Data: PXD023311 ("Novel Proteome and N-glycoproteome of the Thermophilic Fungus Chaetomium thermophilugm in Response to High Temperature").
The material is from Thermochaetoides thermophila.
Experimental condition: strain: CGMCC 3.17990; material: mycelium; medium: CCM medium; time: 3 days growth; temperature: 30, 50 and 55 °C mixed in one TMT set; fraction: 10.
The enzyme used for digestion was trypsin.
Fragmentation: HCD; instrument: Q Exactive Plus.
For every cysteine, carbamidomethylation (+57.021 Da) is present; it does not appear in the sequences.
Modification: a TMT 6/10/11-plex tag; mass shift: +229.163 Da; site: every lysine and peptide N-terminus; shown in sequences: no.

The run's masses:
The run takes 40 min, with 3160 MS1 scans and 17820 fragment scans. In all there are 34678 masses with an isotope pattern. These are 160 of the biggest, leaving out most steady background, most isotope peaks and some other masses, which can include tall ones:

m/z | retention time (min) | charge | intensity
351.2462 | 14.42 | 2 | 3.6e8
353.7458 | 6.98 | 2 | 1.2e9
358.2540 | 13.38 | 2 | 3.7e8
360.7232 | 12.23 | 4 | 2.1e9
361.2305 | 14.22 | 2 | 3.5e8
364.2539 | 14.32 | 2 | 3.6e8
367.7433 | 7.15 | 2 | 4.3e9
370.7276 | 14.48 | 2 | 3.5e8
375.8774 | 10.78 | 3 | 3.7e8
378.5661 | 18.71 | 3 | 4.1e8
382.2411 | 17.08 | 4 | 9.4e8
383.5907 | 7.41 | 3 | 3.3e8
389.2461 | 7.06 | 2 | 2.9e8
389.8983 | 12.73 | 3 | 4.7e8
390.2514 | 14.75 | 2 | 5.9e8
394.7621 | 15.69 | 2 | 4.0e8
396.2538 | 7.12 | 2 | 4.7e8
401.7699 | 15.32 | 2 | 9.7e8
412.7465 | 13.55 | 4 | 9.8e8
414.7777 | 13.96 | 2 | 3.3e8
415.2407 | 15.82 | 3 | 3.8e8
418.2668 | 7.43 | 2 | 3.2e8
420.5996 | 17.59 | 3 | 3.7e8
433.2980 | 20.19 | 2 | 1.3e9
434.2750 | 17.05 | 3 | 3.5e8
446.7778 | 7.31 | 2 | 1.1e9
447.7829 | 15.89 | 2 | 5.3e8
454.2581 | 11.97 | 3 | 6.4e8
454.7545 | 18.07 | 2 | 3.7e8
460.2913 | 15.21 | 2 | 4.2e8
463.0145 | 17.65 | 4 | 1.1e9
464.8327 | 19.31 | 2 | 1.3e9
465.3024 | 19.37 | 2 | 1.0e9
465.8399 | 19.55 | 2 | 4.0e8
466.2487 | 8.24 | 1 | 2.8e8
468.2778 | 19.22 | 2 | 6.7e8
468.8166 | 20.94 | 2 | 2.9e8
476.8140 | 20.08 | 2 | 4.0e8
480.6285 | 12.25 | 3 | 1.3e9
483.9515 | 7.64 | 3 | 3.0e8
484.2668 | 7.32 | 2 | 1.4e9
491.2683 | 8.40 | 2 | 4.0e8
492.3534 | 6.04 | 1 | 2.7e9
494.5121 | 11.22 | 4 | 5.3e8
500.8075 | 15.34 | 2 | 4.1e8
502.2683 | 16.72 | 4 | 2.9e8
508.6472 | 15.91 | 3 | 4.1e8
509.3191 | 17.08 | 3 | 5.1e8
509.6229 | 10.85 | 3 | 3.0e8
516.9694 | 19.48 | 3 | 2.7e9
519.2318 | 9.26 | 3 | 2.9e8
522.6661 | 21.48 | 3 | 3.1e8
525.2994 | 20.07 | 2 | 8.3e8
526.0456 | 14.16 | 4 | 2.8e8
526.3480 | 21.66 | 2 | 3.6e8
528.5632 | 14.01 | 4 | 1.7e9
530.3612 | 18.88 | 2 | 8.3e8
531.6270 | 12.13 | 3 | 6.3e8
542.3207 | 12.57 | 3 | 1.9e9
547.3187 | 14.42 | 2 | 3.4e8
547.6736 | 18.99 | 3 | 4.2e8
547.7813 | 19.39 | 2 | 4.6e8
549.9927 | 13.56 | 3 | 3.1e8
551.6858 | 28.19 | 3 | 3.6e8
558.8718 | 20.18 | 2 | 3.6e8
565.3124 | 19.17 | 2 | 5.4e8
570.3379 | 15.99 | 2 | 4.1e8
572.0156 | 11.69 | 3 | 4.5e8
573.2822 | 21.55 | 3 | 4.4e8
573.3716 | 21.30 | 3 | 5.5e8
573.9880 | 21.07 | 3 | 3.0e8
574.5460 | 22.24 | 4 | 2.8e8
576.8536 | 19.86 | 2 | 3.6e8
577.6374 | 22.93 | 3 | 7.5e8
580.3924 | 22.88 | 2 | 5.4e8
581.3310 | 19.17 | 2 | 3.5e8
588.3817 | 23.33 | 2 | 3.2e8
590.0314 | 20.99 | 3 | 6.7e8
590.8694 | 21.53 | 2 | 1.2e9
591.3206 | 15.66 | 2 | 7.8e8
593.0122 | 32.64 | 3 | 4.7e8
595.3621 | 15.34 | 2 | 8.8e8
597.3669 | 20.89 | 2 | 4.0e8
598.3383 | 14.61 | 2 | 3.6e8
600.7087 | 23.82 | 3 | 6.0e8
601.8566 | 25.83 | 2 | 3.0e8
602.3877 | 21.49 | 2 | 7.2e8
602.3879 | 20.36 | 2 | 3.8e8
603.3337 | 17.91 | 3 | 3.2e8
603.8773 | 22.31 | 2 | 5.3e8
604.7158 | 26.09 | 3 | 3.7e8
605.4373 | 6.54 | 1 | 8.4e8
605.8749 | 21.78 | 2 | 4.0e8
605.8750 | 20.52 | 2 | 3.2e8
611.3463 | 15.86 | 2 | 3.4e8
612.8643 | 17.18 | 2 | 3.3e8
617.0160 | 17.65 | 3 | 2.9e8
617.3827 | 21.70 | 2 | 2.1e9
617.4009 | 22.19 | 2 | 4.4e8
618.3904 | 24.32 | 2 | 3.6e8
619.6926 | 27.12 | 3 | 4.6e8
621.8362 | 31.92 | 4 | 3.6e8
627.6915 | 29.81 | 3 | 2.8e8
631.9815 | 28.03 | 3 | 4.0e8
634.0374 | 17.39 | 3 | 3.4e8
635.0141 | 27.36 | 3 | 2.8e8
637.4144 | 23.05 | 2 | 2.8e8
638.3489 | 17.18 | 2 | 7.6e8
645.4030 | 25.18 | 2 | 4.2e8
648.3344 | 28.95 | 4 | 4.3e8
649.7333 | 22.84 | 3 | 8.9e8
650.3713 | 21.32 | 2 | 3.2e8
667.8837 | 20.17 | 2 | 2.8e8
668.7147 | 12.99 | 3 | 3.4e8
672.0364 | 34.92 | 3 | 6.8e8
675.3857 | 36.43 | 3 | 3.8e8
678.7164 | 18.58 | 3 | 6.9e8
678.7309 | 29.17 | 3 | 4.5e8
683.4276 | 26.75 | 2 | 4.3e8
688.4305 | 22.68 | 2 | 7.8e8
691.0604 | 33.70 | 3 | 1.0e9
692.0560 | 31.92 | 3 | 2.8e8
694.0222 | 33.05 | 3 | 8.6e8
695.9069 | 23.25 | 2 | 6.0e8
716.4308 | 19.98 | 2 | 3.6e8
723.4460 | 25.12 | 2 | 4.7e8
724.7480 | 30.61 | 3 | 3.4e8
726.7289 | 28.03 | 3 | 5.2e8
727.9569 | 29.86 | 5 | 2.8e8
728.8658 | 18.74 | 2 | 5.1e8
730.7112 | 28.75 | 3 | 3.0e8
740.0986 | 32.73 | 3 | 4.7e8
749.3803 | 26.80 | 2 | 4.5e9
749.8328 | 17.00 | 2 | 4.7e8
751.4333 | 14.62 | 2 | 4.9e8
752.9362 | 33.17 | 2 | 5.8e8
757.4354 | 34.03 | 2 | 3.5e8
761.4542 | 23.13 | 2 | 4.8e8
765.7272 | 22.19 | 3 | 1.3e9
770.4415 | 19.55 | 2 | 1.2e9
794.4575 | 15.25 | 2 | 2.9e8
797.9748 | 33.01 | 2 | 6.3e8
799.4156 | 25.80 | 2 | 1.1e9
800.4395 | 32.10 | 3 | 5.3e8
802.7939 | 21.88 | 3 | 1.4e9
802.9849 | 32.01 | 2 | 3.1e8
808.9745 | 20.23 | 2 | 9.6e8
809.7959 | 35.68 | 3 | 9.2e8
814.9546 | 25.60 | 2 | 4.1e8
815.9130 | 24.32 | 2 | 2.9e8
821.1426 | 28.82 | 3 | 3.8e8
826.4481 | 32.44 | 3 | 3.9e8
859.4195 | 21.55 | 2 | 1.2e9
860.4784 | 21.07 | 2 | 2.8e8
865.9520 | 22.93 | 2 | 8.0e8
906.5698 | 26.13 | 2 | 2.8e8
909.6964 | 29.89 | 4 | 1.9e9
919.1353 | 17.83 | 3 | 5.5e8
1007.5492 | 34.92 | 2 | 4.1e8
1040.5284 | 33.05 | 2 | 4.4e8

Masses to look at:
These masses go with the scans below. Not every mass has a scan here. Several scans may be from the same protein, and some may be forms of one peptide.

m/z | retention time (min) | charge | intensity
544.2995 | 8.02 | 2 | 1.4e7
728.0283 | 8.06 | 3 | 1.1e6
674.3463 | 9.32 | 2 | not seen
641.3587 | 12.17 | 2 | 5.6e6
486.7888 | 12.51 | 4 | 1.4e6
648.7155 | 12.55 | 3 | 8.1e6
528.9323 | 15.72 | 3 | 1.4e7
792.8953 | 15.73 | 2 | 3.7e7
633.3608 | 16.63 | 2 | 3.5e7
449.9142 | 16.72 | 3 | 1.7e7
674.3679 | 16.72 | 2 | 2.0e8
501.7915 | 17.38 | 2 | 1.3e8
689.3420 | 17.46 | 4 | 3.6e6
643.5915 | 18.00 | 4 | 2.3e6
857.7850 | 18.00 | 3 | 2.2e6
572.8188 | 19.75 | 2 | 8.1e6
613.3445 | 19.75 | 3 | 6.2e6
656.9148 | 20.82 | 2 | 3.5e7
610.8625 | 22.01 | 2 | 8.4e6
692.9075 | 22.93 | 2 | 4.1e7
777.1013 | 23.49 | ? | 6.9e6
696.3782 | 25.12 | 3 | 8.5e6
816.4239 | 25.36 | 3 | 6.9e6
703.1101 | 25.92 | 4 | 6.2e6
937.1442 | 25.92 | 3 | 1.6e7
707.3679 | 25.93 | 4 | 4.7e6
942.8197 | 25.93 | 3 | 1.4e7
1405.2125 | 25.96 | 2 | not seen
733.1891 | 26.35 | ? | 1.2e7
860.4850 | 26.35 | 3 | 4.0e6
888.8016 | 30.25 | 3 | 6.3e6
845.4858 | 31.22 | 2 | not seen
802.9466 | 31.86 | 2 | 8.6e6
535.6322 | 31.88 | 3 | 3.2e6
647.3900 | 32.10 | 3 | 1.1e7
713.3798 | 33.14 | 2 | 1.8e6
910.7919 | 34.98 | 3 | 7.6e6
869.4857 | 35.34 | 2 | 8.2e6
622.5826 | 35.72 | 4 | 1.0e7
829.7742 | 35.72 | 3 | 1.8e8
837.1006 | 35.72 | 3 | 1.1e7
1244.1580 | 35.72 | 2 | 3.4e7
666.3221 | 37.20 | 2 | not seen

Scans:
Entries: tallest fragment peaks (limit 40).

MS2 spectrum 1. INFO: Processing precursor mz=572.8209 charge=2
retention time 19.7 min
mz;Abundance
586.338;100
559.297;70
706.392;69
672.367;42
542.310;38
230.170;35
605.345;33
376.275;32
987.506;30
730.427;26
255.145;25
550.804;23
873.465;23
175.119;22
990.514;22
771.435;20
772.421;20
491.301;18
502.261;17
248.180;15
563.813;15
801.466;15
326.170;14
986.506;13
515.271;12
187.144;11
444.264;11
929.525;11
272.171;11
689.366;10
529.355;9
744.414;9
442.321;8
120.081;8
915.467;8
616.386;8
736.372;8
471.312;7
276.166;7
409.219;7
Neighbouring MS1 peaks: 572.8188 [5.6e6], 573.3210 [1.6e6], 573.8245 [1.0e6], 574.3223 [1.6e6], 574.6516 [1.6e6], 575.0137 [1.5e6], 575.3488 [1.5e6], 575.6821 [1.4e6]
Possible sequences:
1) GAIDWTPR (90%)
Marked peaks: b_4 at 586.338; y_4 at 559.297; cleaved tag at 230.170; y_2-17 at 255.145; b_6 at 873.465; y_1 at 175.119; b_5 at 772.421; parent-18^2 at 563.813; y_2 at 272.171; b_3 at 471.312

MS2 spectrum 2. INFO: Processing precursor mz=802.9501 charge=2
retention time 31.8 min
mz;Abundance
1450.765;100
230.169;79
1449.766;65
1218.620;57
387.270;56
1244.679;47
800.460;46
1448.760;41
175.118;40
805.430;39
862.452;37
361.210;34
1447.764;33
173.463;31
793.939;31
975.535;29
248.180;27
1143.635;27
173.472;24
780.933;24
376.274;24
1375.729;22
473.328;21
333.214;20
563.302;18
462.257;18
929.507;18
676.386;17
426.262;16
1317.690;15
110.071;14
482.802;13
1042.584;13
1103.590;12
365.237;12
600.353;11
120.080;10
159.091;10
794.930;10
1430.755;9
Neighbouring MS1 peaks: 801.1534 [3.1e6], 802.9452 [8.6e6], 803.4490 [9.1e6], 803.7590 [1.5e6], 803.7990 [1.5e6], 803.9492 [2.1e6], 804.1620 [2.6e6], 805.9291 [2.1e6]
Possible sequences:
1) MTTLEGLQDVLR (90%)
Marked peaks: cleaved tag at 230.169; b_9 at 1218.620; y_3 at 387.270; y_11 at 1244.679; y_7 at 800.460; y_1 at 175.118; b_5 at 805.430; b_6 at 862.452; b_1 at 361.210; parent-18^2 at 793.939; b_7 at 975.535; y_10 at 1143.635; a_1 at 333.214; b_3 at 563.302; b_2 at 462.257; y_8 at 929.507; b_4 at 676.386; b_10 at 1317.690; y_9 at 1042.584; b_8 at 1103.590

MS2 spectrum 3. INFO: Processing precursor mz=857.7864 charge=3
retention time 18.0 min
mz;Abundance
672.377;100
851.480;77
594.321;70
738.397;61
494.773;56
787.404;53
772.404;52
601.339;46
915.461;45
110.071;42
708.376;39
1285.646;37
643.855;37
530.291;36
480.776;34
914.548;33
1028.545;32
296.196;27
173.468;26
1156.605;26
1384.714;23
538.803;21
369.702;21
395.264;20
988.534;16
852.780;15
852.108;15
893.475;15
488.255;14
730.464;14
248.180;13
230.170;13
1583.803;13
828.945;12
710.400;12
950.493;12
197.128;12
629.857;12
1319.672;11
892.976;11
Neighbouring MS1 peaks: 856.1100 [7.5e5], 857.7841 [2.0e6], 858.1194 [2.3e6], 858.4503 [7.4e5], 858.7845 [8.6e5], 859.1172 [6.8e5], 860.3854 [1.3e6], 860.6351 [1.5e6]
Possible sequences:
1) EIEHLHAQVEQLQN(+0.98)AIANQR (95%)
Marked peaks: y_6 at 672.377; b_5 at 851.480; b_8^2 at 594.321; b_4 at 738.397; b_6^2 at 494.773; y_7 at 787.404; b_11^2 at 772.404; b_3 at 601.339; y_8 at 915.461; H immonium at 110.071; b_10^2 at 708.376; y_11 at 1285.646; b_9^2 at 643.855; b_7^2 at 530.291; y_9 at 1028.545; y_10 at 1156.605; y_12 at 1384.714; b_4^2 at 369.702; b_6 at 988.534; parent-17^3 at 852.108; b_13^2 13C at 893.475; y_4 at 488.255; cleaved tag at 230.170; y_14 at 1583.803; b_12^2 at 828.945; a_4 at 710.400; b_14^2 at 950.493; b_13^2 at 892.976

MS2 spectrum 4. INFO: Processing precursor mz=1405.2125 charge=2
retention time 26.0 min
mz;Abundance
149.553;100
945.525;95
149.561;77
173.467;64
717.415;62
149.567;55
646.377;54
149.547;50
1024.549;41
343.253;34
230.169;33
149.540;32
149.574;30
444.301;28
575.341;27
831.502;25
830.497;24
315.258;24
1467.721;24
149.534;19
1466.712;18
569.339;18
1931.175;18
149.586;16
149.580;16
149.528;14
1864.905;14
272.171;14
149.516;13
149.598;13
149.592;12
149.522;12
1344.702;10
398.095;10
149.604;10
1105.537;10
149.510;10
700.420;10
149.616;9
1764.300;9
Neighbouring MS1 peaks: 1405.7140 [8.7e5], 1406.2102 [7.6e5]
Possible sequences:
1) ITMAAIDPTAEPETDGQGNVPTVPR (90%)
Marked peaks: b_7 at 945.525; b_5 at 717.415; b_4 at 646.377; y_10 at 1024.549; b_1 at 343.253; cleaved tag at 230.169; b_2 at 444.301; b_3 at 575.341; b_6 13C at 831.502; b_6 at 830.497; a_1 at 315.258; y_14 13C at 1467.721; y_14 at 1466.712; y_5 at 569.339; y_18 at 1864.905; y_2 at 272.171

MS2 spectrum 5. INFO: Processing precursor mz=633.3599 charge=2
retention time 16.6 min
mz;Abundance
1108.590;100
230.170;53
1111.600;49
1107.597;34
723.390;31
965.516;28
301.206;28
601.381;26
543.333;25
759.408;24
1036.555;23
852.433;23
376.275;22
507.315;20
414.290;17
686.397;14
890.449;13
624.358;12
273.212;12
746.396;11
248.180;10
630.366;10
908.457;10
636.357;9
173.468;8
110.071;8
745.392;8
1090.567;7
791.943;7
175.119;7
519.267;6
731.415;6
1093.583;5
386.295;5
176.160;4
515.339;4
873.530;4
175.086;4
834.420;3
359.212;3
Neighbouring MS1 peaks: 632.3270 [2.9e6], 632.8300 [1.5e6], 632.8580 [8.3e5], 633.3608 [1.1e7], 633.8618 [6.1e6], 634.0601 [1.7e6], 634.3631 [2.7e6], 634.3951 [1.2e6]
Possible sequences:
1) ALESEMK (99%)
Marked peaks: cleaved tag at 230.170; y_4 at 723.390; y_6 at 965.516; b_1 at 301.206; b_3 at 543.333; b_5 at 759.408; y_5 at 852.433; y_1 at 376.275; y_2 at 507.315; b_2 at 414.290; b_6 at 890.449; parent-18^2 at 624.358; a_1 at 273.212; b_4 at 630.366; y_3 at 636.357; a_5 at 731.415; a_2 at 386.295; a_3 at 515.339; y_5-18 at 834.420

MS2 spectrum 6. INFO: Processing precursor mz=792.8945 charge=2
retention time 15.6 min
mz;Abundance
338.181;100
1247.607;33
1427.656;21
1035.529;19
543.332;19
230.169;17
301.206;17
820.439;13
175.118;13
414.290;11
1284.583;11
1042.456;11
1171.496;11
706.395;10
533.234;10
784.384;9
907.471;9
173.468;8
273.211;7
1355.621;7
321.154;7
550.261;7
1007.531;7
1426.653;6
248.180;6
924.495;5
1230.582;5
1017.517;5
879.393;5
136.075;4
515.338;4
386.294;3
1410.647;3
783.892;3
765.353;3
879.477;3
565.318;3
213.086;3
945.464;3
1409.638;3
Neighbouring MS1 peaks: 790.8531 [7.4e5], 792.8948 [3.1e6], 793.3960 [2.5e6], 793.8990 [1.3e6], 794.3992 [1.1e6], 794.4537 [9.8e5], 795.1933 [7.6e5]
Possible sequences:
1) ALEYNSQPDYR (99%)
Marked peaks: y_2 at 338.181; b_9 at 1247.607; b_7 at 1035.529; b_3 at 543.332; cleaved tag at 230.169; b_1 at 301.206; b_5 at 820.439; y_1 at 175.118; b_2 at 414.290; y_10 at 1284.583; y_8 at 1042.456; y_9 at 1171.496; b_4 at 706.395; y_4-17 at 533.234; parent-17^2 at 784.384; b_6 at 907.471; a_1 at 273.211; y_2-17 at 321.154; y_4 at 550.261; a_7 at 1007.531; b_9-17 at 1230.582; b_7-18 at 1017.517; y_7 at 879.393; Y immonium at 136.075; a_3 at 515.338; a_2 at 386.294; parent-18^2 at 783.892; y_6 at 765.353; a_6 at 879.477; int. PD at 213.086

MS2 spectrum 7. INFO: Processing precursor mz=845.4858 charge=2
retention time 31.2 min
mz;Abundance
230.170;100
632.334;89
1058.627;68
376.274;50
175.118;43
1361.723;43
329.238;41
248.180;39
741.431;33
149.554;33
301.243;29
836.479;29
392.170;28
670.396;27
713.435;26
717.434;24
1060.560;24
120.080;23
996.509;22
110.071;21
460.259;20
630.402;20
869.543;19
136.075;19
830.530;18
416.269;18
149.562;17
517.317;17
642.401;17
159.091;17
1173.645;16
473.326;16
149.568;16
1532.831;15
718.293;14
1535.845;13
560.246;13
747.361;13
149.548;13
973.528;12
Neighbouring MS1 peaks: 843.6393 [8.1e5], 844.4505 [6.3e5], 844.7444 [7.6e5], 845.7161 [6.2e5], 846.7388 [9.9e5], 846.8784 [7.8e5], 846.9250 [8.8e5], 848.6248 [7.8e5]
Possible sequences:
1) VSTLSLIDLAGSER (90%)
Marked peaks: cleaved tag at 230.170; y_6 at 632.334; b_8 at 1058.627; y_1 at 175.118; y_13 at 1361.723; b_1 at 329.238; a_1 at 301.243; parent-18^2 at 836.479; b_5 at 717.434; y_10 at 1060.560; b_4 at 630.402; b_2 at 416.269; b_3 at 517.317; y_11 at 1173.645; y_7 at 747.361; y_9 at 973.528

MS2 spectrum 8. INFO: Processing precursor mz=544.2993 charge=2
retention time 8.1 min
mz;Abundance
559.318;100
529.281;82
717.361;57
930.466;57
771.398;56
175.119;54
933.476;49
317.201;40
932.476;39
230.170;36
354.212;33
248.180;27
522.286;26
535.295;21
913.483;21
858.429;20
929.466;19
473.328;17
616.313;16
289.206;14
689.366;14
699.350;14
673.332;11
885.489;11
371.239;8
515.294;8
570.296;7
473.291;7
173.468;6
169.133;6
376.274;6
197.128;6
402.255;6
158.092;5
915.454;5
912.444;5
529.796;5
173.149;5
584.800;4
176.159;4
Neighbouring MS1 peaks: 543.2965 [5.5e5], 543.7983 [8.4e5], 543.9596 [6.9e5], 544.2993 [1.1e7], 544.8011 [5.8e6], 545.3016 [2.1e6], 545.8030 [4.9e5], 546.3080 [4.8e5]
Possible sequences:
1) SPDSTPVR (98%)
Marked peaks: y_5 at 559.318; b_3 at 529.281; b_5 at 717.361; y_7 at 771.398; y_1 at 175.119; b_1 at 317.201; cleaved tag at 230.170; y_3-17 at 354.212; parent-18^2 at 535.295; b_7 at 913.483; b_4 at 616.313; a_1 at 289.206; a_5 at 689.366; b_5-18 at 699.350; a_7 at 885.489; y_3 at 371.239; int. PV-28 at 169.133; int. PV at 197.128; y_1-17 at 158.092

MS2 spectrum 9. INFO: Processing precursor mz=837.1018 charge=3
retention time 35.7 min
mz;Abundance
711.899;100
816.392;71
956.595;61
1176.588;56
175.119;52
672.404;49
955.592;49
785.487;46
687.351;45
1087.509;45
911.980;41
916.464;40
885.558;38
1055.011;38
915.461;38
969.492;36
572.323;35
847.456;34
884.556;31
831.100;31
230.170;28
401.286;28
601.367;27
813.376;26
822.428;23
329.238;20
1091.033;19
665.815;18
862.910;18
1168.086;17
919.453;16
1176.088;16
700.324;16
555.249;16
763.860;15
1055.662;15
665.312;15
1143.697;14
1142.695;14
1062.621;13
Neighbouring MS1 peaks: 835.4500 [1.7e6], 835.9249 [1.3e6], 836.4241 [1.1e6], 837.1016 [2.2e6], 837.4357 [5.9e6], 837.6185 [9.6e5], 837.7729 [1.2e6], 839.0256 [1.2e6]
Possible sequences: no reliable match

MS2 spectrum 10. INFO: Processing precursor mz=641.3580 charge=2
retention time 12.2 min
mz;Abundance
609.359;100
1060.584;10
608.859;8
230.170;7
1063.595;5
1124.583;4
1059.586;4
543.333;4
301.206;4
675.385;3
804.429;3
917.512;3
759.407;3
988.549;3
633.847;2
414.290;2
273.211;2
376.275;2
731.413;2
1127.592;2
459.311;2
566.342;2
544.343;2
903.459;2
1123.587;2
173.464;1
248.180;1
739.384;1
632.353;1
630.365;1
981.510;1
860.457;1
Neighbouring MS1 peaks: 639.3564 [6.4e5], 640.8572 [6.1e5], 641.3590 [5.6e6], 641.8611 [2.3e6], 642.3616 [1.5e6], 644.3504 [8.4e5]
Relative to scan 5, the neutral mass is about 16.00 Da heavier. The peaks in common include that scan's b_1, b_2, b_3, b_4, b_5 and y_1. Shifted by that mass: scan 5's y_4 to 739.384, y_6 to 981.510.
Possible sequences:
1) ALESEM(+15.99)K (90%)
Marked peaks: parent-64^2 at 609.359; cleaved tag at 230.170; b_3 at 543.333; b_1 at 301.206; y_4-64 at 675.385; y_5-64 at 804.429; y_6-64 at 917.512; b_5 at 759.407; b_2 at 414.290; a_1 at 273.211; y_1 at 376.275; a_5 at 731.413; y_2-64 at 459.311; y_4 at 739.384; parent-18^2 at 632.353; b_4 at 630.365; y_6 at 981.510

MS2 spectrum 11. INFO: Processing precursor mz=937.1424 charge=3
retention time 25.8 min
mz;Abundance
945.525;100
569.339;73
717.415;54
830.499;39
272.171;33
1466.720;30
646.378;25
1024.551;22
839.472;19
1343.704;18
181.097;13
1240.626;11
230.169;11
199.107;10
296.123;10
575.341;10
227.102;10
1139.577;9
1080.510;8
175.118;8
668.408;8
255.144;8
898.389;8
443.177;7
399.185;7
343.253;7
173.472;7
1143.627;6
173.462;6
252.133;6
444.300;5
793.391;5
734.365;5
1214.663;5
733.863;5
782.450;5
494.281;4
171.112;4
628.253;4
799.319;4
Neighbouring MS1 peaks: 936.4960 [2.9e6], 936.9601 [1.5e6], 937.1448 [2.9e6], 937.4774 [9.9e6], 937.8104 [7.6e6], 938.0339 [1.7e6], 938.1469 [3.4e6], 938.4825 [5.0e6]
The same neutral mass as scan 4, at another charge and at about the same time. Recurring here: scan 4's b_4, b_5, b_6, b_7, y_2, y_5, y_10 and y_14.
Possible sequences:
1) ITMAAIDPTAEPETDGQGNVPTVPR (99%)
Marked peaks: b_7 at 945.525; y_5 at 569.339; b_5 at 717.415; b_6 at 830.499; y_2 at 272.171; y_14 at 1466.720; b_4 at 646.378; y_10 at 1024.551; y_8 at 839.472; b_11 at 1343.704; int. PT-18 at 181.097; y_12 at 1240.626; cleaved tag at 230.169; int. PT at 199.107; b_3 at 575.341; int. EP at 227.102; y_11 at 1139.577; y_1 at 175.118; y_6 at 668.408; y_2-17 at 255.144; int. PETD at 443.177; int. PTAE at 399.185; b_1 at 343.253; b_9 at 1143.627; b_2 at 444.300; y_14^2 13C at 734.365; b_10 at 1214.663; y_14^2 at 733.863; y_7 at 782.450; int. PT-28 at 171.112; int. PETDGQ at 628.253

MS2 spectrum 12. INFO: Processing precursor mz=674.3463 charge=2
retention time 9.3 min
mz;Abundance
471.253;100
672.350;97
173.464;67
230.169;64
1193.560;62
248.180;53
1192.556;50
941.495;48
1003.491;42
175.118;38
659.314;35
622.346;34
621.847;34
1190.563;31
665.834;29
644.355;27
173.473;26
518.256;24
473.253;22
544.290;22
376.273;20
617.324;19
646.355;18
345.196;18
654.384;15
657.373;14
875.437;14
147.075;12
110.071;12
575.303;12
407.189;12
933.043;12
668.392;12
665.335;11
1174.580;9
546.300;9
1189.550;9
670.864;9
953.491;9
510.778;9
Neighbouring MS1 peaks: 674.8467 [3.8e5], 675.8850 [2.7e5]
Possible sequences:
1) DQAQPPSGYR (99%)
Marked peaks: b_4 at 672.350; cleaved tag at 230.169; y_9 at 1003.491; y_1 at 175.118; y_6-17 at 659.314; parent-17^2 at 665.834; a_4 at 644.355; b_2 at 473.253; b_3 at 544.290; b_1 at 345.196; y_8 at 875.437; parent-18^2 at 665.335; b_7 at 953.491

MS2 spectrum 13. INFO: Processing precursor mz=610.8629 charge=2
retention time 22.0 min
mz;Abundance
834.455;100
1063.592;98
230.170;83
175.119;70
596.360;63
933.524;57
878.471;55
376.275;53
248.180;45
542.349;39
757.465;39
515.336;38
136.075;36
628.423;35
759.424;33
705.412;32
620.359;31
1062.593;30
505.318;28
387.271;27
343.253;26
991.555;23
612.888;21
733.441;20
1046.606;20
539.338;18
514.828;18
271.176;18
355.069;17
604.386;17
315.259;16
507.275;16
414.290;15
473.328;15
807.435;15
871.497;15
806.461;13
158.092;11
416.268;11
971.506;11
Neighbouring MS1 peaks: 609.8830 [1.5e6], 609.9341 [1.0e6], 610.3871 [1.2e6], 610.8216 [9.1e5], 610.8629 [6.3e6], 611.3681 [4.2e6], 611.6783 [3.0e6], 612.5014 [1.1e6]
Possible sequences:
1) LAQYEVLR (99%)
Marked peaks: b_5 at 834.455; cleaved tag at 230.170; y_1 at 175.119; b_6 at 933.524; y_7 at 878.471; b_3 at 542.349; Y immonium at 136.075; b_4 at 705.412; y_3 at 387.271; b_1 at 343.253; b_7 at 1046.606; y_2-17 at 271.176; a_1 at 315.259; b_2 at 414.290; y_6 at 807.435; a_5 at 806.461; y_1-17 at 158.092

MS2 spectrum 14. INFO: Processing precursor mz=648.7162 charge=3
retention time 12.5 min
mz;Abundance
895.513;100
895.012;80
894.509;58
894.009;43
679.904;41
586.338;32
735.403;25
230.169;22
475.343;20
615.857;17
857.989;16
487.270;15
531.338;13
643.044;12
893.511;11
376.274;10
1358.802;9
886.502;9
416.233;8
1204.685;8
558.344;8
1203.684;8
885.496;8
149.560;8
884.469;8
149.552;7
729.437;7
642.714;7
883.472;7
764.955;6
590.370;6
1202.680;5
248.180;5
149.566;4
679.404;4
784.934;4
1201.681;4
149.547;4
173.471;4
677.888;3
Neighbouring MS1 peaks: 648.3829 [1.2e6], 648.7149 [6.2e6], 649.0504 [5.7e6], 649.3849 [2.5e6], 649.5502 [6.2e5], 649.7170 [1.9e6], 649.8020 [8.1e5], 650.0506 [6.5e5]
Possible sequences:
1) GEAVPAENKDVK (99%)
Marked peaks: y_8^2 at 679.904; b_4 at 586.338; b_10^2 at 735.403; cleaved tag at 230.169; y_2 at 475.343; b_3 at 487.270; y_5^2 at 531.338; parent-17^3 at 643.044; y_1 at 376.274; y_8 at 1358.802; b_2 at 416.233; a_4 at 558.344; int. PAENKD at 884.469; y_9^2 at 729.437; parent-18^3 at 642.714; b_7 at 883.472; y_10^2 at 764.955; y_3 at 590.370; b_11^2 at 784.934; b_9^2 at 677.888

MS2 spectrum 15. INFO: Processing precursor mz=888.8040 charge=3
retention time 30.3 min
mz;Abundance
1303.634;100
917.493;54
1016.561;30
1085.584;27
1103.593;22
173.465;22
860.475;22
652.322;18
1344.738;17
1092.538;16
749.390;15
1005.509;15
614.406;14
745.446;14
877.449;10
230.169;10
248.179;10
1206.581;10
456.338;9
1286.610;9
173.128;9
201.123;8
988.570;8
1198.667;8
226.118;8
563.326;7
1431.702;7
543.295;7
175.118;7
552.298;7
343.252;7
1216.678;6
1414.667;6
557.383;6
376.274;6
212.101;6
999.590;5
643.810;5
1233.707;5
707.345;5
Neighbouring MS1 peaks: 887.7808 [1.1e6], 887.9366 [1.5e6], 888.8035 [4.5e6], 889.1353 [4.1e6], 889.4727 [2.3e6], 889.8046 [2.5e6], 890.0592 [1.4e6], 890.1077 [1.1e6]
Possible sequences: unidentified

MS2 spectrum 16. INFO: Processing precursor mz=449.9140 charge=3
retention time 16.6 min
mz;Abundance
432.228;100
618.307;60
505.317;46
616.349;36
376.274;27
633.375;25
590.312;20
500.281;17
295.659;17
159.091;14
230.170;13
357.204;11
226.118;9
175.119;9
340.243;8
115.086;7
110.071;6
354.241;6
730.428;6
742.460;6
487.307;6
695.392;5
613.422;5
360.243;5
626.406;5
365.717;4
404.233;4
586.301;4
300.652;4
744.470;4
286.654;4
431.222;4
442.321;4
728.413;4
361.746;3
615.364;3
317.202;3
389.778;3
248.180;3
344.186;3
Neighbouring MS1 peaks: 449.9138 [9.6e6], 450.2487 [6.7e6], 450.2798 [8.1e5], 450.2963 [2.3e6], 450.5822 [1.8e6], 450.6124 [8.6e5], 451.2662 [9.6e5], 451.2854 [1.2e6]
Possible sequences:
1) SDWPQEK (99%)
Marked peaks: b_2 at 432.228; b_3 at 618.307; y_2 at 505.317; y_3-17 at 616.349; y_1 at 376.274; y_3 at 633.375; a_3 at 590.312; W immonium at 159.091; cleaved tag at 230.170; y_4-17^2 at 357.204; int. PQ at 226.118; y_4 at 730.428; y_2-18 at 487.307; y_4^2 at 365.717; a_2 at 404.233; y_3-18 at 615.364; b_1 at 317.202

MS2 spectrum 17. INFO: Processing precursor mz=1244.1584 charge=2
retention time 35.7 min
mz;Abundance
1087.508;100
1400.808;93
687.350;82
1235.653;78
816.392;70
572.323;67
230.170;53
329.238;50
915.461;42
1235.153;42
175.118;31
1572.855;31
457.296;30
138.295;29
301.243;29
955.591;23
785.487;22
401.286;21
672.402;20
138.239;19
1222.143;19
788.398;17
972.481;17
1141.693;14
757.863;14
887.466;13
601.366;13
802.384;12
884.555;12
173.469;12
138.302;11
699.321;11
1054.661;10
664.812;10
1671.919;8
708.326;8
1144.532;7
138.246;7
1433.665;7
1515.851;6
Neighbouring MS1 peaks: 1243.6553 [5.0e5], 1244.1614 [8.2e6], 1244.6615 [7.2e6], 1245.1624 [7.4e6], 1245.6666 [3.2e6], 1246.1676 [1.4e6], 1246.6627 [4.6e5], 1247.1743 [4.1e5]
Possible sequences:
1) VQDDEVGDGTTSVAVLAAELLR (99%)
Marked peaks: b_8 at 1087.508; y_14 at 1400.808; b_4 at 687.350; parent-17^2 at 1235.653; b_5 at 816.392; b_3 at 572.323; cleaved tag at 230.170; b_1 at 329.238; b_6 at 915.461; parent-18^2 at 1235.153; y_1 at 175.118; y_16 at 1572.855; b_2 at 457.296; a_1 at 301.243; y_9 at 955.591; y_7 at 785.487; y_3 at 401.286; y_6 at 672.402; a_5 at 788.398; b_7 at 972.481; y_11 at 1141.693; a_6 at 887.466; y_5 at 601.366; y_8 at 884.555; y_10 at 1054.661; y_17 at 1671.919; b_9 at 1144.532; b_12 at 1433.665

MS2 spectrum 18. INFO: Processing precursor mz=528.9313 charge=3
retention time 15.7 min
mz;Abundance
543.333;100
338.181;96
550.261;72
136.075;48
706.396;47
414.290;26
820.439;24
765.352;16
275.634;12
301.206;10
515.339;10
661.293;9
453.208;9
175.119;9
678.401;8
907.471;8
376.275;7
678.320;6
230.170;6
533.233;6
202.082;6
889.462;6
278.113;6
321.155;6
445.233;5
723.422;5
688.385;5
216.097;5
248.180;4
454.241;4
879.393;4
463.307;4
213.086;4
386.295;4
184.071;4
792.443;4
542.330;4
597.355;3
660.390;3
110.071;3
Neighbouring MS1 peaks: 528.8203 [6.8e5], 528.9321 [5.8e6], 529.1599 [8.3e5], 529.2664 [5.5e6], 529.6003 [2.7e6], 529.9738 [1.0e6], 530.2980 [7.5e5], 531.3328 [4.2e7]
Same neutral mass as scan 6, at another charge and at about the same time. Shared peaks include scan 6's b_4, b_5, b_6, y_1, y_2, y_4, y_6 and y_7.
Possible sequences:
1) ALEYNSQPDYR (99%)
Marked peaks: b_3 at 543.333; y_2 at 338.181; y_4 at 550.261; Y immonium at 136.075; b_4 at 706.396; b_2 at 414.290; b_5 at 820.439; y_6 at 765.352; y_4^2 at 275.634; b_1 at 301.206; a_3 at 515.339; y_5-17 at 661.293; y_3 at 453.208; y_1 at 175.119; a_4 at 678.401; b_6 at 907.471; y_5 at 678.320; cleaved tag at 230.170; y_4-17 at 533.233; int. NS at 202.082; b_6-18 at 889.462; int. YN at 278.113; y_2-17 at 321.155; b_4-18 at 688.385; int. SQ at 216.097; y_7 at 879.393; int. PD at 213.086; a_2 at 386.295; int. NS-18 at 184.071; a_5 at 792.443

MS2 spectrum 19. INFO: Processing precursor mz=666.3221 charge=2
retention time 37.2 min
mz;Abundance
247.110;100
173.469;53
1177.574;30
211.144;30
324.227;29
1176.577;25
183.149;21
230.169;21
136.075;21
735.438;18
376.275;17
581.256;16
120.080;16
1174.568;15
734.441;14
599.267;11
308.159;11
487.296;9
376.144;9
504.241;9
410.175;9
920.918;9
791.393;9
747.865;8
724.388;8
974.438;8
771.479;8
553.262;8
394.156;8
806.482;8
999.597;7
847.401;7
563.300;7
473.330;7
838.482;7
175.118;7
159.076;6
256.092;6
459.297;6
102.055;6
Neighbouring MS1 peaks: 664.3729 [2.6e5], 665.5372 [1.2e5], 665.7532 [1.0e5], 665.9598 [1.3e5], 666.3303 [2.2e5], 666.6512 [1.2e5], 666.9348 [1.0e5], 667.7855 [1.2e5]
Possible sequences: no peptide assigned

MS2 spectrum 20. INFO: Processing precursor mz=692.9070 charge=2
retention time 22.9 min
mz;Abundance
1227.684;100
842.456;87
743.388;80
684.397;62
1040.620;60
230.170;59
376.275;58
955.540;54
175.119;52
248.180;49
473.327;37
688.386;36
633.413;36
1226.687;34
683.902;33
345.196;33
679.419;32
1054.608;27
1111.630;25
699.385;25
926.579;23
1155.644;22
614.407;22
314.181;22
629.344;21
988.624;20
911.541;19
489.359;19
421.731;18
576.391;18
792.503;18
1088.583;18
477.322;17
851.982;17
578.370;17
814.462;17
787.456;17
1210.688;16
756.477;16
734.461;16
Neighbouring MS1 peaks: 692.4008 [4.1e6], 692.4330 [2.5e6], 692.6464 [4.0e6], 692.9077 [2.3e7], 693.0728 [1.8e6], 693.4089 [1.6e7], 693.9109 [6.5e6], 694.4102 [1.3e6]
Possible sequences:
1) DNGLNVIVGVR (99%)
Marked peaks: b_6 at 842.456; b_5 at 743.388; parent-17^2 at 684.397; y_10 at 1040.620; cleaved tag at 230.170; b_7 at 955.540; y_1 at 175.119; parent-18^2 at 683.902; b_1 at 345.196; b_8 at 1054.608; b_9 at 1111.630; y_9 at 926.579; y_3-17 at 314.181; b_4 at 629.344; a_6 at 814.462; b_10 at 1210.688; y_7 at 756.477

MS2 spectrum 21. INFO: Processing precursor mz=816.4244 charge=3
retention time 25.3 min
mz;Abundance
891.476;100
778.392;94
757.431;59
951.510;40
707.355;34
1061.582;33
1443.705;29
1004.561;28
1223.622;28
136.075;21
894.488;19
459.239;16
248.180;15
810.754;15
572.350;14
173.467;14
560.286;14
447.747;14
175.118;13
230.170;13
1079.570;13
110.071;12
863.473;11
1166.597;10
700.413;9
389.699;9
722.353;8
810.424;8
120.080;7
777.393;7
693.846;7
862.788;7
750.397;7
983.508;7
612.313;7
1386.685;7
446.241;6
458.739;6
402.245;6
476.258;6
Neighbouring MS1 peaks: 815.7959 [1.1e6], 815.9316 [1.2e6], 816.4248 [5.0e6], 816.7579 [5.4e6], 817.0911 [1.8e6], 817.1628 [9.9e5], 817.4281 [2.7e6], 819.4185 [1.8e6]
Possible sequences:
1) NDTFALIGYGSQGHGQGLNLR (99%)
Marked peaks: b_6 at 891.476; b_5 at 778.392; y_7 at 757.431; y_9 at 951.510; b_4 at 707.355; b_8 at 1061.582; y_14 at 1443.705; b_7 at 1004.561; y_12 at 1223.622; Y immonium at 136.075; y_8 at 894.488; b_2 at 459.239; parent-17^3 at 810.754; y_5 at 572.350; b_3 at 560.286; y_8^2 at 447.747; y_1 at 175.118; cleaved tag at 230.170; y_10 at 1079.570; H immonium at 110.071; y_11 at 1166.597; y_6 at 700.413; y_14^2 at 722.353; parent-18^3 at 810.424; F immonium at 120.080; y_13^2 at 693.846; a_5 at 750.397; y_12^2 at 612.313; y_13 at 1386.685; y_3 at 402.245; y_9^2 at 476.258

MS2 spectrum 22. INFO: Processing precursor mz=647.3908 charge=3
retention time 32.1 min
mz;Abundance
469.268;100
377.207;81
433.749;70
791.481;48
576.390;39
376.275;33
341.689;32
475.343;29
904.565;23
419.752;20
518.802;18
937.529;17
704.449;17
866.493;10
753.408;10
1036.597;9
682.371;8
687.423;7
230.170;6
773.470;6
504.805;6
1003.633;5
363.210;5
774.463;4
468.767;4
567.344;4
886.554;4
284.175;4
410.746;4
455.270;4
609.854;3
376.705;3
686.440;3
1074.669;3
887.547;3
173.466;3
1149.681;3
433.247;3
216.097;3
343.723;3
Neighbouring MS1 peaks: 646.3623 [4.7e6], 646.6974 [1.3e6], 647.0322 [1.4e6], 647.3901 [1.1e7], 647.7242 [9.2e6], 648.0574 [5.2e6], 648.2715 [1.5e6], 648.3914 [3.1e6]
Possible sequences:
1) SLHDALAVLSQTVK (99%)
Marked peaks: b_7^2 at 469.268; b_5^2 at 377.207; b_6^2 at 433.749; y_5 at 791.481; y_3 at 576.390; y_1 at 376.275; b_4^2 at 341.689; y_2 at 475.343; y_6 at 904.565; b_8^2 at 518.802; b_7 at 937.529; y_4 at 704.449; b_6 at 866.493; b_5 at 753.408; b_8 at 1036.597; b_4 at 682.371; cleaved tag at 230.170; y_5-18 at 773.470; y_7 at 1003.633; b_3 at 567.344; y_6-18 at 886.554; b_3^2 at 284.175; b_10-18^2 at 609.854; y_4-18 at 686.440; y_8 at 1074.669; b_9 at 1149.681; int. SQ at 216.097; y_4-18^2 at 343.723

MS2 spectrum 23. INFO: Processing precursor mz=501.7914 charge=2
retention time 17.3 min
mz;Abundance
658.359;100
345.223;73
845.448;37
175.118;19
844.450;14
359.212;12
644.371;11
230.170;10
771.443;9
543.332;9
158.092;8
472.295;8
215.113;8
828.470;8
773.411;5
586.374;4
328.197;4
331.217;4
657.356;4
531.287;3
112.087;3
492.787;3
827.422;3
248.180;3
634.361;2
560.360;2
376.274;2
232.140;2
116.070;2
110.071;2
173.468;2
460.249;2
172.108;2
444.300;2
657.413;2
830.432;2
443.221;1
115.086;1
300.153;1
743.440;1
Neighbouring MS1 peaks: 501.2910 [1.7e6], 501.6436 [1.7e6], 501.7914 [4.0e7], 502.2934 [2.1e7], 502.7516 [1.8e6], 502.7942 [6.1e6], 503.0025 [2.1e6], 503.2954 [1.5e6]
Possible sequences:
1) ELADLGR (99%)
Marked peaks: b_4 at 658.359; y_3 at 345.223; y_1 at 175.118; b_1 at 359.212; y_6 at 644.371; cleaved tag at 230.170; b_5 at 771.443; b_3 at 543.332; y_1-17 at 158.092; b_2 at 472.295; y_2-17 at 215.113; b_6 at 828.470; y_3-17 at 328.197; a_1 at 331.217; y_5 at 531.287; R-17 immonium at 112.087; parent-18^2 at 492.787; y_2 at 232.140; y_4 at 460.249; a_2 at 444.300; y_4-17 at 443.221; int. LAD at 300.153

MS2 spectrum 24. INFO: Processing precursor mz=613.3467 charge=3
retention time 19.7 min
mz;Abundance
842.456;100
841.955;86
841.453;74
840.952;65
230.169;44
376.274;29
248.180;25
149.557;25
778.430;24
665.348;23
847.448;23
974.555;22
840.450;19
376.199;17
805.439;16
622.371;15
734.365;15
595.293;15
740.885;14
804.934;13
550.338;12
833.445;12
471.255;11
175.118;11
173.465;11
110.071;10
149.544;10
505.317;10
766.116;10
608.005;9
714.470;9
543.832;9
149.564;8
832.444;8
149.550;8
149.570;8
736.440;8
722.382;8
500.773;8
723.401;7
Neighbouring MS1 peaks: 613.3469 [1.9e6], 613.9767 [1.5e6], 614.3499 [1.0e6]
Possible sequences:
1) YSDRIPVICEK (99%)
Marked peaks: cleaved tag at 230.169; y_1 at 376.274; y_4 at 778.430; y_3 at 665.348; b_5-17 at 847.448; y_6 at 974.555; b_4^2 at 376.199; y_8^2 at 622.371; b_4-17 at 734.365; b_3 at 595.293; y_2 at 505.317; y_10^2 at 723.401

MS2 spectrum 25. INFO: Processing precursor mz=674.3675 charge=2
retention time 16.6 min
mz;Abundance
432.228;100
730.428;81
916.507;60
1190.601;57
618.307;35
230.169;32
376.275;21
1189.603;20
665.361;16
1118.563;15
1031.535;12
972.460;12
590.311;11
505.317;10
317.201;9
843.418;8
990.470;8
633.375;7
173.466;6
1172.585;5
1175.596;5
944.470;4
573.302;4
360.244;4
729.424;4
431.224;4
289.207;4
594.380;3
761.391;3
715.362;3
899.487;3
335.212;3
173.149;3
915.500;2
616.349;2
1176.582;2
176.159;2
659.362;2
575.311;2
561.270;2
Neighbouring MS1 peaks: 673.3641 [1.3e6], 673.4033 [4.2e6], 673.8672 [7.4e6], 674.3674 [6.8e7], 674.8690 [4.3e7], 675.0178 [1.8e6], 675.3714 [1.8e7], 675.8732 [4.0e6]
The same neutral mass as scan 16, in a different charge state and at about the same time. Recurring here: scan 16's b_1, b_2, b_3, y_1, y_2, y_3 and y_4.
Possible sequences:
1) SDWPQEK (99%)
Marked peaks: b_2 at 432.228; y_4 at 730.428; y_5 at 916.507; b_3 at 618.307; cleaved tag at 230.169; y_1 at 376.275; parent-18^2 at 665.361; y_6 at 1031.535; b_6 at 972.460; a_3 at 590.311; y_2 at 505.317; b_1 at 317.201; b_5 at 843.418; y_3 at 633.375; a_6 at 944.470; a_1 at 289.207; b_4 at 715.362; y_5-17 at 899.487; y_3-17 at 616.349

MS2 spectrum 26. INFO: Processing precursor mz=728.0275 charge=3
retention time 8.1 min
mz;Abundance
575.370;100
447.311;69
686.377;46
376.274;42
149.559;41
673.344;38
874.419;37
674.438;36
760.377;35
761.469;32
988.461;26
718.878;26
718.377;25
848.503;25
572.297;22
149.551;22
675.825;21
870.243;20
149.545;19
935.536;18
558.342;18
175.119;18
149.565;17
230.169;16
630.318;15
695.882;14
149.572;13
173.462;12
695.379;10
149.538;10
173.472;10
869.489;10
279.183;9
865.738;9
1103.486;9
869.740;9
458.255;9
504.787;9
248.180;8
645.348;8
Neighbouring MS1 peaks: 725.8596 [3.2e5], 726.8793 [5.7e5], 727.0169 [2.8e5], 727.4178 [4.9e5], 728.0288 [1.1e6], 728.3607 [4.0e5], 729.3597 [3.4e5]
Possible sequences:
1) NNNTSNNN(+0.98)GSSSSVQAK (98%)
Marked peaks: y_3 at 575.370; y_2 at 447.311; y_1 at 376.274; b_4 at 673.344; b_6 at 874.419; y_4 at 674.438; b_5 at 760.377; y_5 at 761.469; b_7 at 988.461; y_6 at 848.503; b_3 at 572.297; y_7 at 935.536; y_3-17 at 558.342; cleaved tag at 230.169; b_8 at 1103.486; b_2 at 458.255; a_4 at 645.348

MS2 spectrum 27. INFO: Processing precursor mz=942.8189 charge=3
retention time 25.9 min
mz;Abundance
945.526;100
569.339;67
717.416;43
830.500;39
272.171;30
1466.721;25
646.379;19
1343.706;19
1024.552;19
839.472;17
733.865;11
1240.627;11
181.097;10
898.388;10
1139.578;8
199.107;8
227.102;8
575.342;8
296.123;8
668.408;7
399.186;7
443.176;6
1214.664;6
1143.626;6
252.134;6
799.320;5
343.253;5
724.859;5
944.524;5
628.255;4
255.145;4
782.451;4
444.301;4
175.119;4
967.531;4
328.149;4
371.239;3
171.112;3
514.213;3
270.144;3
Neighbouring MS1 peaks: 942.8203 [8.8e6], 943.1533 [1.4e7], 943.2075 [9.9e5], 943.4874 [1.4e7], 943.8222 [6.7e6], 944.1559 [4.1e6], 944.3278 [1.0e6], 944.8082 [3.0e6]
Possible sequences:
1) ITMAAIDPTAEP(+15.99)ETDGQGNVPTVPR picked at isotope +1 (85%)
Marked peaks: b_7 at 945.526; y_5 at 569.339; b_5 at 717.416; b_6 at 830.500; y_2 at 272.171; b_4 at 646.379; b_11 at 1343.706; y_10 at 1024.552; y_8 at 839.472; y_12 at 1240.627; int. PT-18 at 181.097; y_11 at 1139.578; int. PT at 199.107; b_3 at 575.342; y_6 at 668.408; int. PTAE at 399.186; int. AEP(+15.99)E at 443.176; b_10 at 1214.664; b_9 at 1143.626; int. PTA-18 at 252.134; b_1 at 343.253; y_2-17 at 255.145; y_7 at 782.451; b_2 at 444.301; y_1 at 175.119; y_9 at 967.531; y_3 at 371.239; int. PT-28 at 171.112; int. PTA at 270.144

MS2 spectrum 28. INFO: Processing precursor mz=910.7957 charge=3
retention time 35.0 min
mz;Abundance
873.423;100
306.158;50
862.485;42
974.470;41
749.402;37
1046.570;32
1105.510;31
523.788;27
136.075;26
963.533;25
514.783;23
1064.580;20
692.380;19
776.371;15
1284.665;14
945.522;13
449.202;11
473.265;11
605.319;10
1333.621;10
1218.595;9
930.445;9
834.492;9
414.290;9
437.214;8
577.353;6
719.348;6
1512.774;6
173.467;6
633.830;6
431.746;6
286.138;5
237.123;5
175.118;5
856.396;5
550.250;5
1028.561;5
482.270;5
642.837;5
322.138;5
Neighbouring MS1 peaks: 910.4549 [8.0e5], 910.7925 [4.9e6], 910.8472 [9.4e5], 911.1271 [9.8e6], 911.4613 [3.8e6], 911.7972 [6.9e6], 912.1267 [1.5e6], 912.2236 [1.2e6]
Possible sequences:
1) AIYDGLTTYGLDLMTPGGGIADMR (99%)
Marked peaks: y_9 at 873.423; y_2 at 306.158; b_6 at 862.485; y_10 at 974.470; b_5 at 749.402; b_8-18 at 1046.570; y_11 at 1105.510; Y immonium at 136.075; b_7 at 963.533; b_8 at 1064.580; b_4 at 692.380; y_8 at 776.371; b_10 at 1284.665; b_7-18 at 945.522; int. IYDG at 449.202; y_13 at 1333.621; y_12 at 1218.595; a_6 at 834.492; b_2 at 414.290; y_9^2 at 437.214; b_3 at 577.353; y_7 at 719.348; b_12 at 1512.774; int. DGL at 286.138; y_1 at 175.118; y_9-17 at 856.396; int. TYG at 322.138

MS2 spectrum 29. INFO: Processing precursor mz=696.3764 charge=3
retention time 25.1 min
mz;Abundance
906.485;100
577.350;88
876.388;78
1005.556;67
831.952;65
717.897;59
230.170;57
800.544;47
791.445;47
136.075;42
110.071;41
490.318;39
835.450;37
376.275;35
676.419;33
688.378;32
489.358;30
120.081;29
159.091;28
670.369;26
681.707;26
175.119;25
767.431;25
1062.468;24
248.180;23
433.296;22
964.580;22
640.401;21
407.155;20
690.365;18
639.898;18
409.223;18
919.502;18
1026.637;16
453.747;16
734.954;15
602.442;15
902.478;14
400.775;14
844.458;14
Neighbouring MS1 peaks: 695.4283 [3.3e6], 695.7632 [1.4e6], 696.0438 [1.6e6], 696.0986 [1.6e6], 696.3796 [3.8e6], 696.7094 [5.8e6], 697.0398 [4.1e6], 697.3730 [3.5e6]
Possible sequences: unassigned

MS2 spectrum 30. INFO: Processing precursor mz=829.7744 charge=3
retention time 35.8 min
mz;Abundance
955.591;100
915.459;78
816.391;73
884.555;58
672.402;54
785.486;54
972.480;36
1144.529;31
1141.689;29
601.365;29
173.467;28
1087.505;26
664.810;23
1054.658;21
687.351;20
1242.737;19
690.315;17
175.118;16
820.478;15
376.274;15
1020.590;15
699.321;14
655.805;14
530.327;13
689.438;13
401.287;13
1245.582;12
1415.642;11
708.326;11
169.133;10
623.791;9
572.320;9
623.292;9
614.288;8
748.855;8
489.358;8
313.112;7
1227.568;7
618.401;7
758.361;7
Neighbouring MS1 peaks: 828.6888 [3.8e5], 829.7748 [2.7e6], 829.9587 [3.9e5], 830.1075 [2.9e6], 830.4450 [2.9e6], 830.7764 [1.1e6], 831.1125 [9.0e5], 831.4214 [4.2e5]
The same neutral mass as scan 17, in a different charge state and at about the same time. The peaks in common include scan 17's y_3, y_5, y_6, y_7, y_8, y_9, y_10 and y_11.
Possible sequences:
1) VQDDEVGDGTTSVAVLAAELLR (99%)
Marked peaks: y_9 at 955.591; b_6 at 915.459; b_5 at 816.391; y_8 at 884.555; y_6 at 672.402; y_7 at 785.486; b_7 at 972.480; b_9 at 1144.529; y_11 at 1141.689; y_5 at 601.365; b_8 at 1087.505; y_10 at 1054.658; b_4 at 687.351; y_12 at 1242.737; y_1 at 175.118; y_4 at 530.327; y_3 at 401.287; b_10 at 1245.582; b_12-18 at 1415.642; b_3 at 572.320; b_10-18 at 1227.568

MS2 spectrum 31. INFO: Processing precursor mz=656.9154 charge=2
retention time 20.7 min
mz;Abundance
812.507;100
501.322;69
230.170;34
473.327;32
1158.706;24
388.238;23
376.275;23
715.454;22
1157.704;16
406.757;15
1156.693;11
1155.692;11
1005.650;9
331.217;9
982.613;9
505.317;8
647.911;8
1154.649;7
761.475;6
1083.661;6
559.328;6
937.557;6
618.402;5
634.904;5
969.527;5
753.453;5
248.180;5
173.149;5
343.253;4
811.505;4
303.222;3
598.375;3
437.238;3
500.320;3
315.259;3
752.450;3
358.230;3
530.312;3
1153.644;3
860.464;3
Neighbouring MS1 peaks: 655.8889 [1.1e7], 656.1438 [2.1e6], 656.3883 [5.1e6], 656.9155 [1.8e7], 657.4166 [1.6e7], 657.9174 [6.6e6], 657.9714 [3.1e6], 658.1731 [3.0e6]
Possible sequences:
1) TGLPPLEK (99%)
Marked peaks: y_5 at 812.507; b_3 at 501.322; cleaved tag at 230.170; a_3 at 473.327; b_2 at 388.238; y_1 at 376.275; y_4 at 715.454; y_5^2 at 406.757; b_1 at 331.217; y_7 at 982.613; y_2 at 505.317; parent-18^2 at 647.911; b_7 at 937.557; y_3 at 618.402; a_1 at 303.222; b_4 at 598.375; int. PPLE at 437.238; y_4^2 at 358.230

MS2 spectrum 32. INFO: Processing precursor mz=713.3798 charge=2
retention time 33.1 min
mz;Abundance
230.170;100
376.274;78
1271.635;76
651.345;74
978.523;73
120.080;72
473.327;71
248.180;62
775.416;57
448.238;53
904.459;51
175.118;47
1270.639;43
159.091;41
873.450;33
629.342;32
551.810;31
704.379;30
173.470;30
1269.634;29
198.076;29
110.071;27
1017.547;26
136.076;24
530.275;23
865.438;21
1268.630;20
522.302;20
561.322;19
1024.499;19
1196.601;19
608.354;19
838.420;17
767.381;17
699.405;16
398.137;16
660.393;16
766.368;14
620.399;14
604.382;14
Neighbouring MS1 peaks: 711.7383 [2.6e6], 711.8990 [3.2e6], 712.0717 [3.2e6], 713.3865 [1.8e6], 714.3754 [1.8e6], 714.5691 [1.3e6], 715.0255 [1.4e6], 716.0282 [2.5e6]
Possible sequences:
1) W(+31.99)LVDELFSR (90%)
Marked peaks: cleaved tag at 230.170; y_5 at 651.345; y_8 at 978.523; F immonium at 120.080; b_4 at 775.416; b_1 at 448.238; b_5 at 904.459; y_1 at 175.118; W immonium at 159.091; parent-18^2 at 704.379; b_6 at 1017.547; y_7 at 865.438; y_4 at 522.302; b_2 at 561.322; b_3 at 660.393; y_6 at 766.368

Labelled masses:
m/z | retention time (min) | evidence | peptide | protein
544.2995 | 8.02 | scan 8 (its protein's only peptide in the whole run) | SPDSTPVR | DUF1772 domain-containing protein (G0SC64) (rests on one peptide)
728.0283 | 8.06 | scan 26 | NNNTSNNN(+0.98)GSSSSVQAK | EFM4
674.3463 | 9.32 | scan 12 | DQAQPPSGYR | EFM4
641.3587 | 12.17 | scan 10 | ALESEM(+15.99)K | NAD-dependent epimerase/dehydratase domain-containing protein (G0SDY4)
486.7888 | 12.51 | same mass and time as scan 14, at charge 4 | GEAVPAENKDVK | FPR4
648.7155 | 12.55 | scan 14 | GEAVPAENKDVK | FPR4
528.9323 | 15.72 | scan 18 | ALEYNSQPDYR | Ketol-acid reductoisomerase, mitochondrial (G0SDG3)
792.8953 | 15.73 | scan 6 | ALEYNSQPDYR | Ketol-acid reductoisomerase, mitochondrial (G0SDG3)
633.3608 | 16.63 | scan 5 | ALESEMK | NAD-dependent epimerase/dehydratase domain-containing protein (G0SDY4)
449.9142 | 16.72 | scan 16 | SDWPQEK | Ketol-acid reductoisomerase, mitochondrial (G0SDG3)
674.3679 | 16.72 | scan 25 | SDWPQEK | Ketol-acid reductoisomerase, mitochondrial (G0SDG3)
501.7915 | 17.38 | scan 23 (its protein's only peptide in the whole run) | ELADLGR | Ubiquitin-conjugating enzyme E2-16 kDa (G0S2B7) (rests on one peptide)
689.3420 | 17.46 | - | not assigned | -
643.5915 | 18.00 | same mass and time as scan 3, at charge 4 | EIEHLHAQVEQLQN(+0.98)AIANQR | EFM4
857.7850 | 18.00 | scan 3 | EIEHLHAQVEQLQN(+0.98)AIANQR | EFM4
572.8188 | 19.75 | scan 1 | GAIDWTPR | Ketol-acid reductoisomerase, mitochondrial (G0SDG3)
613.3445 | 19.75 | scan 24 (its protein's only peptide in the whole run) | YSDRIPVICEK | Autophagy-related protein (G0RY09) (rests on one peptide)
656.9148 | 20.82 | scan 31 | TGLPPLEK | EFM4
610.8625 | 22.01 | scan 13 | LAQYEVLR | Ketol-acid reductoisomerase, mitochondrial (G0SDG3)
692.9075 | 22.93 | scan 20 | DNGLNVIVGVR | Ketol-acid reductoisomerase, mitochondrial (G0SDG3)
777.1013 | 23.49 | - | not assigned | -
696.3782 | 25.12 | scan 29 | not assigned | -
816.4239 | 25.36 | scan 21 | NDTFALIGYGSQGHGQGLNLR | Ketol-acid reductoisomerase, mitochondrial (G0SDG3)
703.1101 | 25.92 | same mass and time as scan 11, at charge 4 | ITMAAIDPTAEPETDGQGNVPTVPR | FPR4
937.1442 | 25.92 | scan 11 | ITMAAIDPTAEPETDGQGNVPTVPR | FPR4
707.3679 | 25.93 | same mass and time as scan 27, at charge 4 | ITMAAIDPTAEP(+15.99)ETDGQGNVPTVPR picked at isotope +1 | FPR4
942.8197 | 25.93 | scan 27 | ITMAAIDPTAEP(+15.99)ETDGQGNVPTVPR picked at isotope +1 | FPR4
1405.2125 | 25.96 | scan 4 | ITMAAIDPTAEPETDGQGNVPTVPR | FPR4
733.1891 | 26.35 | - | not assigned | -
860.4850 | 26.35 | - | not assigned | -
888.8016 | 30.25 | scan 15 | not assigned | -
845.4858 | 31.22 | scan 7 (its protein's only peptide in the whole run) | VSTLSLIDLAGSER | Kinesin-like protein KIP2 (G0SCQ9) (rests on one peptide)
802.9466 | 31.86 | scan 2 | MTTLEGLQDVLR | EFM4
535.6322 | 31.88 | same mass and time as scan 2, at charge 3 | MTTLEGLQDVLR | EFM4
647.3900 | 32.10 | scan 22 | SLHDALAVLSQTVK | T-complex protein 1 subunit beta (G0RXS5)
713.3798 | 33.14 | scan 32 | W(+31.99)LVDELFSR | EFM4
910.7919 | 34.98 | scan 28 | AIYDGLTTYGLDLMTPGGGIADMR | T-complex protein 1 subunit beta (G0RXS5)
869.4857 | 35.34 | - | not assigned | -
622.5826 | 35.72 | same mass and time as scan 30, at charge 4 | VQDDEVGDGTTSVAVLAAELLR | T-complex protein 1 subunit beta (G0RXS5)
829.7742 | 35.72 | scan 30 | VQDDEVGDGTTSVAVLAAELLR | T-complex protein 1 subunit beta (G0RXS5)
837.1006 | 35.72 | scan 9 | not assigned | -
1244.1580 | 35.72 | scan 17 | VQDDEVGDGTTSVAVLAAELLR | T-complex protein 1 subunit beta (G0RXS5)
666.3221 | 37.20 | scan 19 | not assigned | -

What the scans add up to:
- Scans 1, 6, 13, 16, 18, 20, 21 and 25: 6 peptides of Ketol-acid reductoisomerase, mitochondrial (CTHT_0051680, G0SDG3, Chaetomium thermophilum). These scans cover residues 73-79, 86-117, 281-288, 332-339 and 364-374 of its 405 residues.
- Scans 2, 3, 12, 26, 31 and 32: 6 peptides of Protein-lysine N-methyltransferase EFM4 (EFM4, G0S6J0, Chaetomium thermophilum). These scans cover residues 558-567, 644-663, 732-740, 785-796, 877-884 and 944-960 of its 1237 residues.
- Scans 4, 11, 14 and 27: 2 peptides of FK506-binding protein 4 (FPR4, G0SC91, Chaetomium thermophilum). These scans cover residues 33-57 and 317-328 of its 483 residues.
- Scans 17, 22, 28 and 30: 3 peptides of T-complex protein 1 subunit beta (CTHT_0000220, G0RXS5, Chaetomium thermophilum). These scans cover residues 87-108, 386-399 and 465-488 of its 530 residues.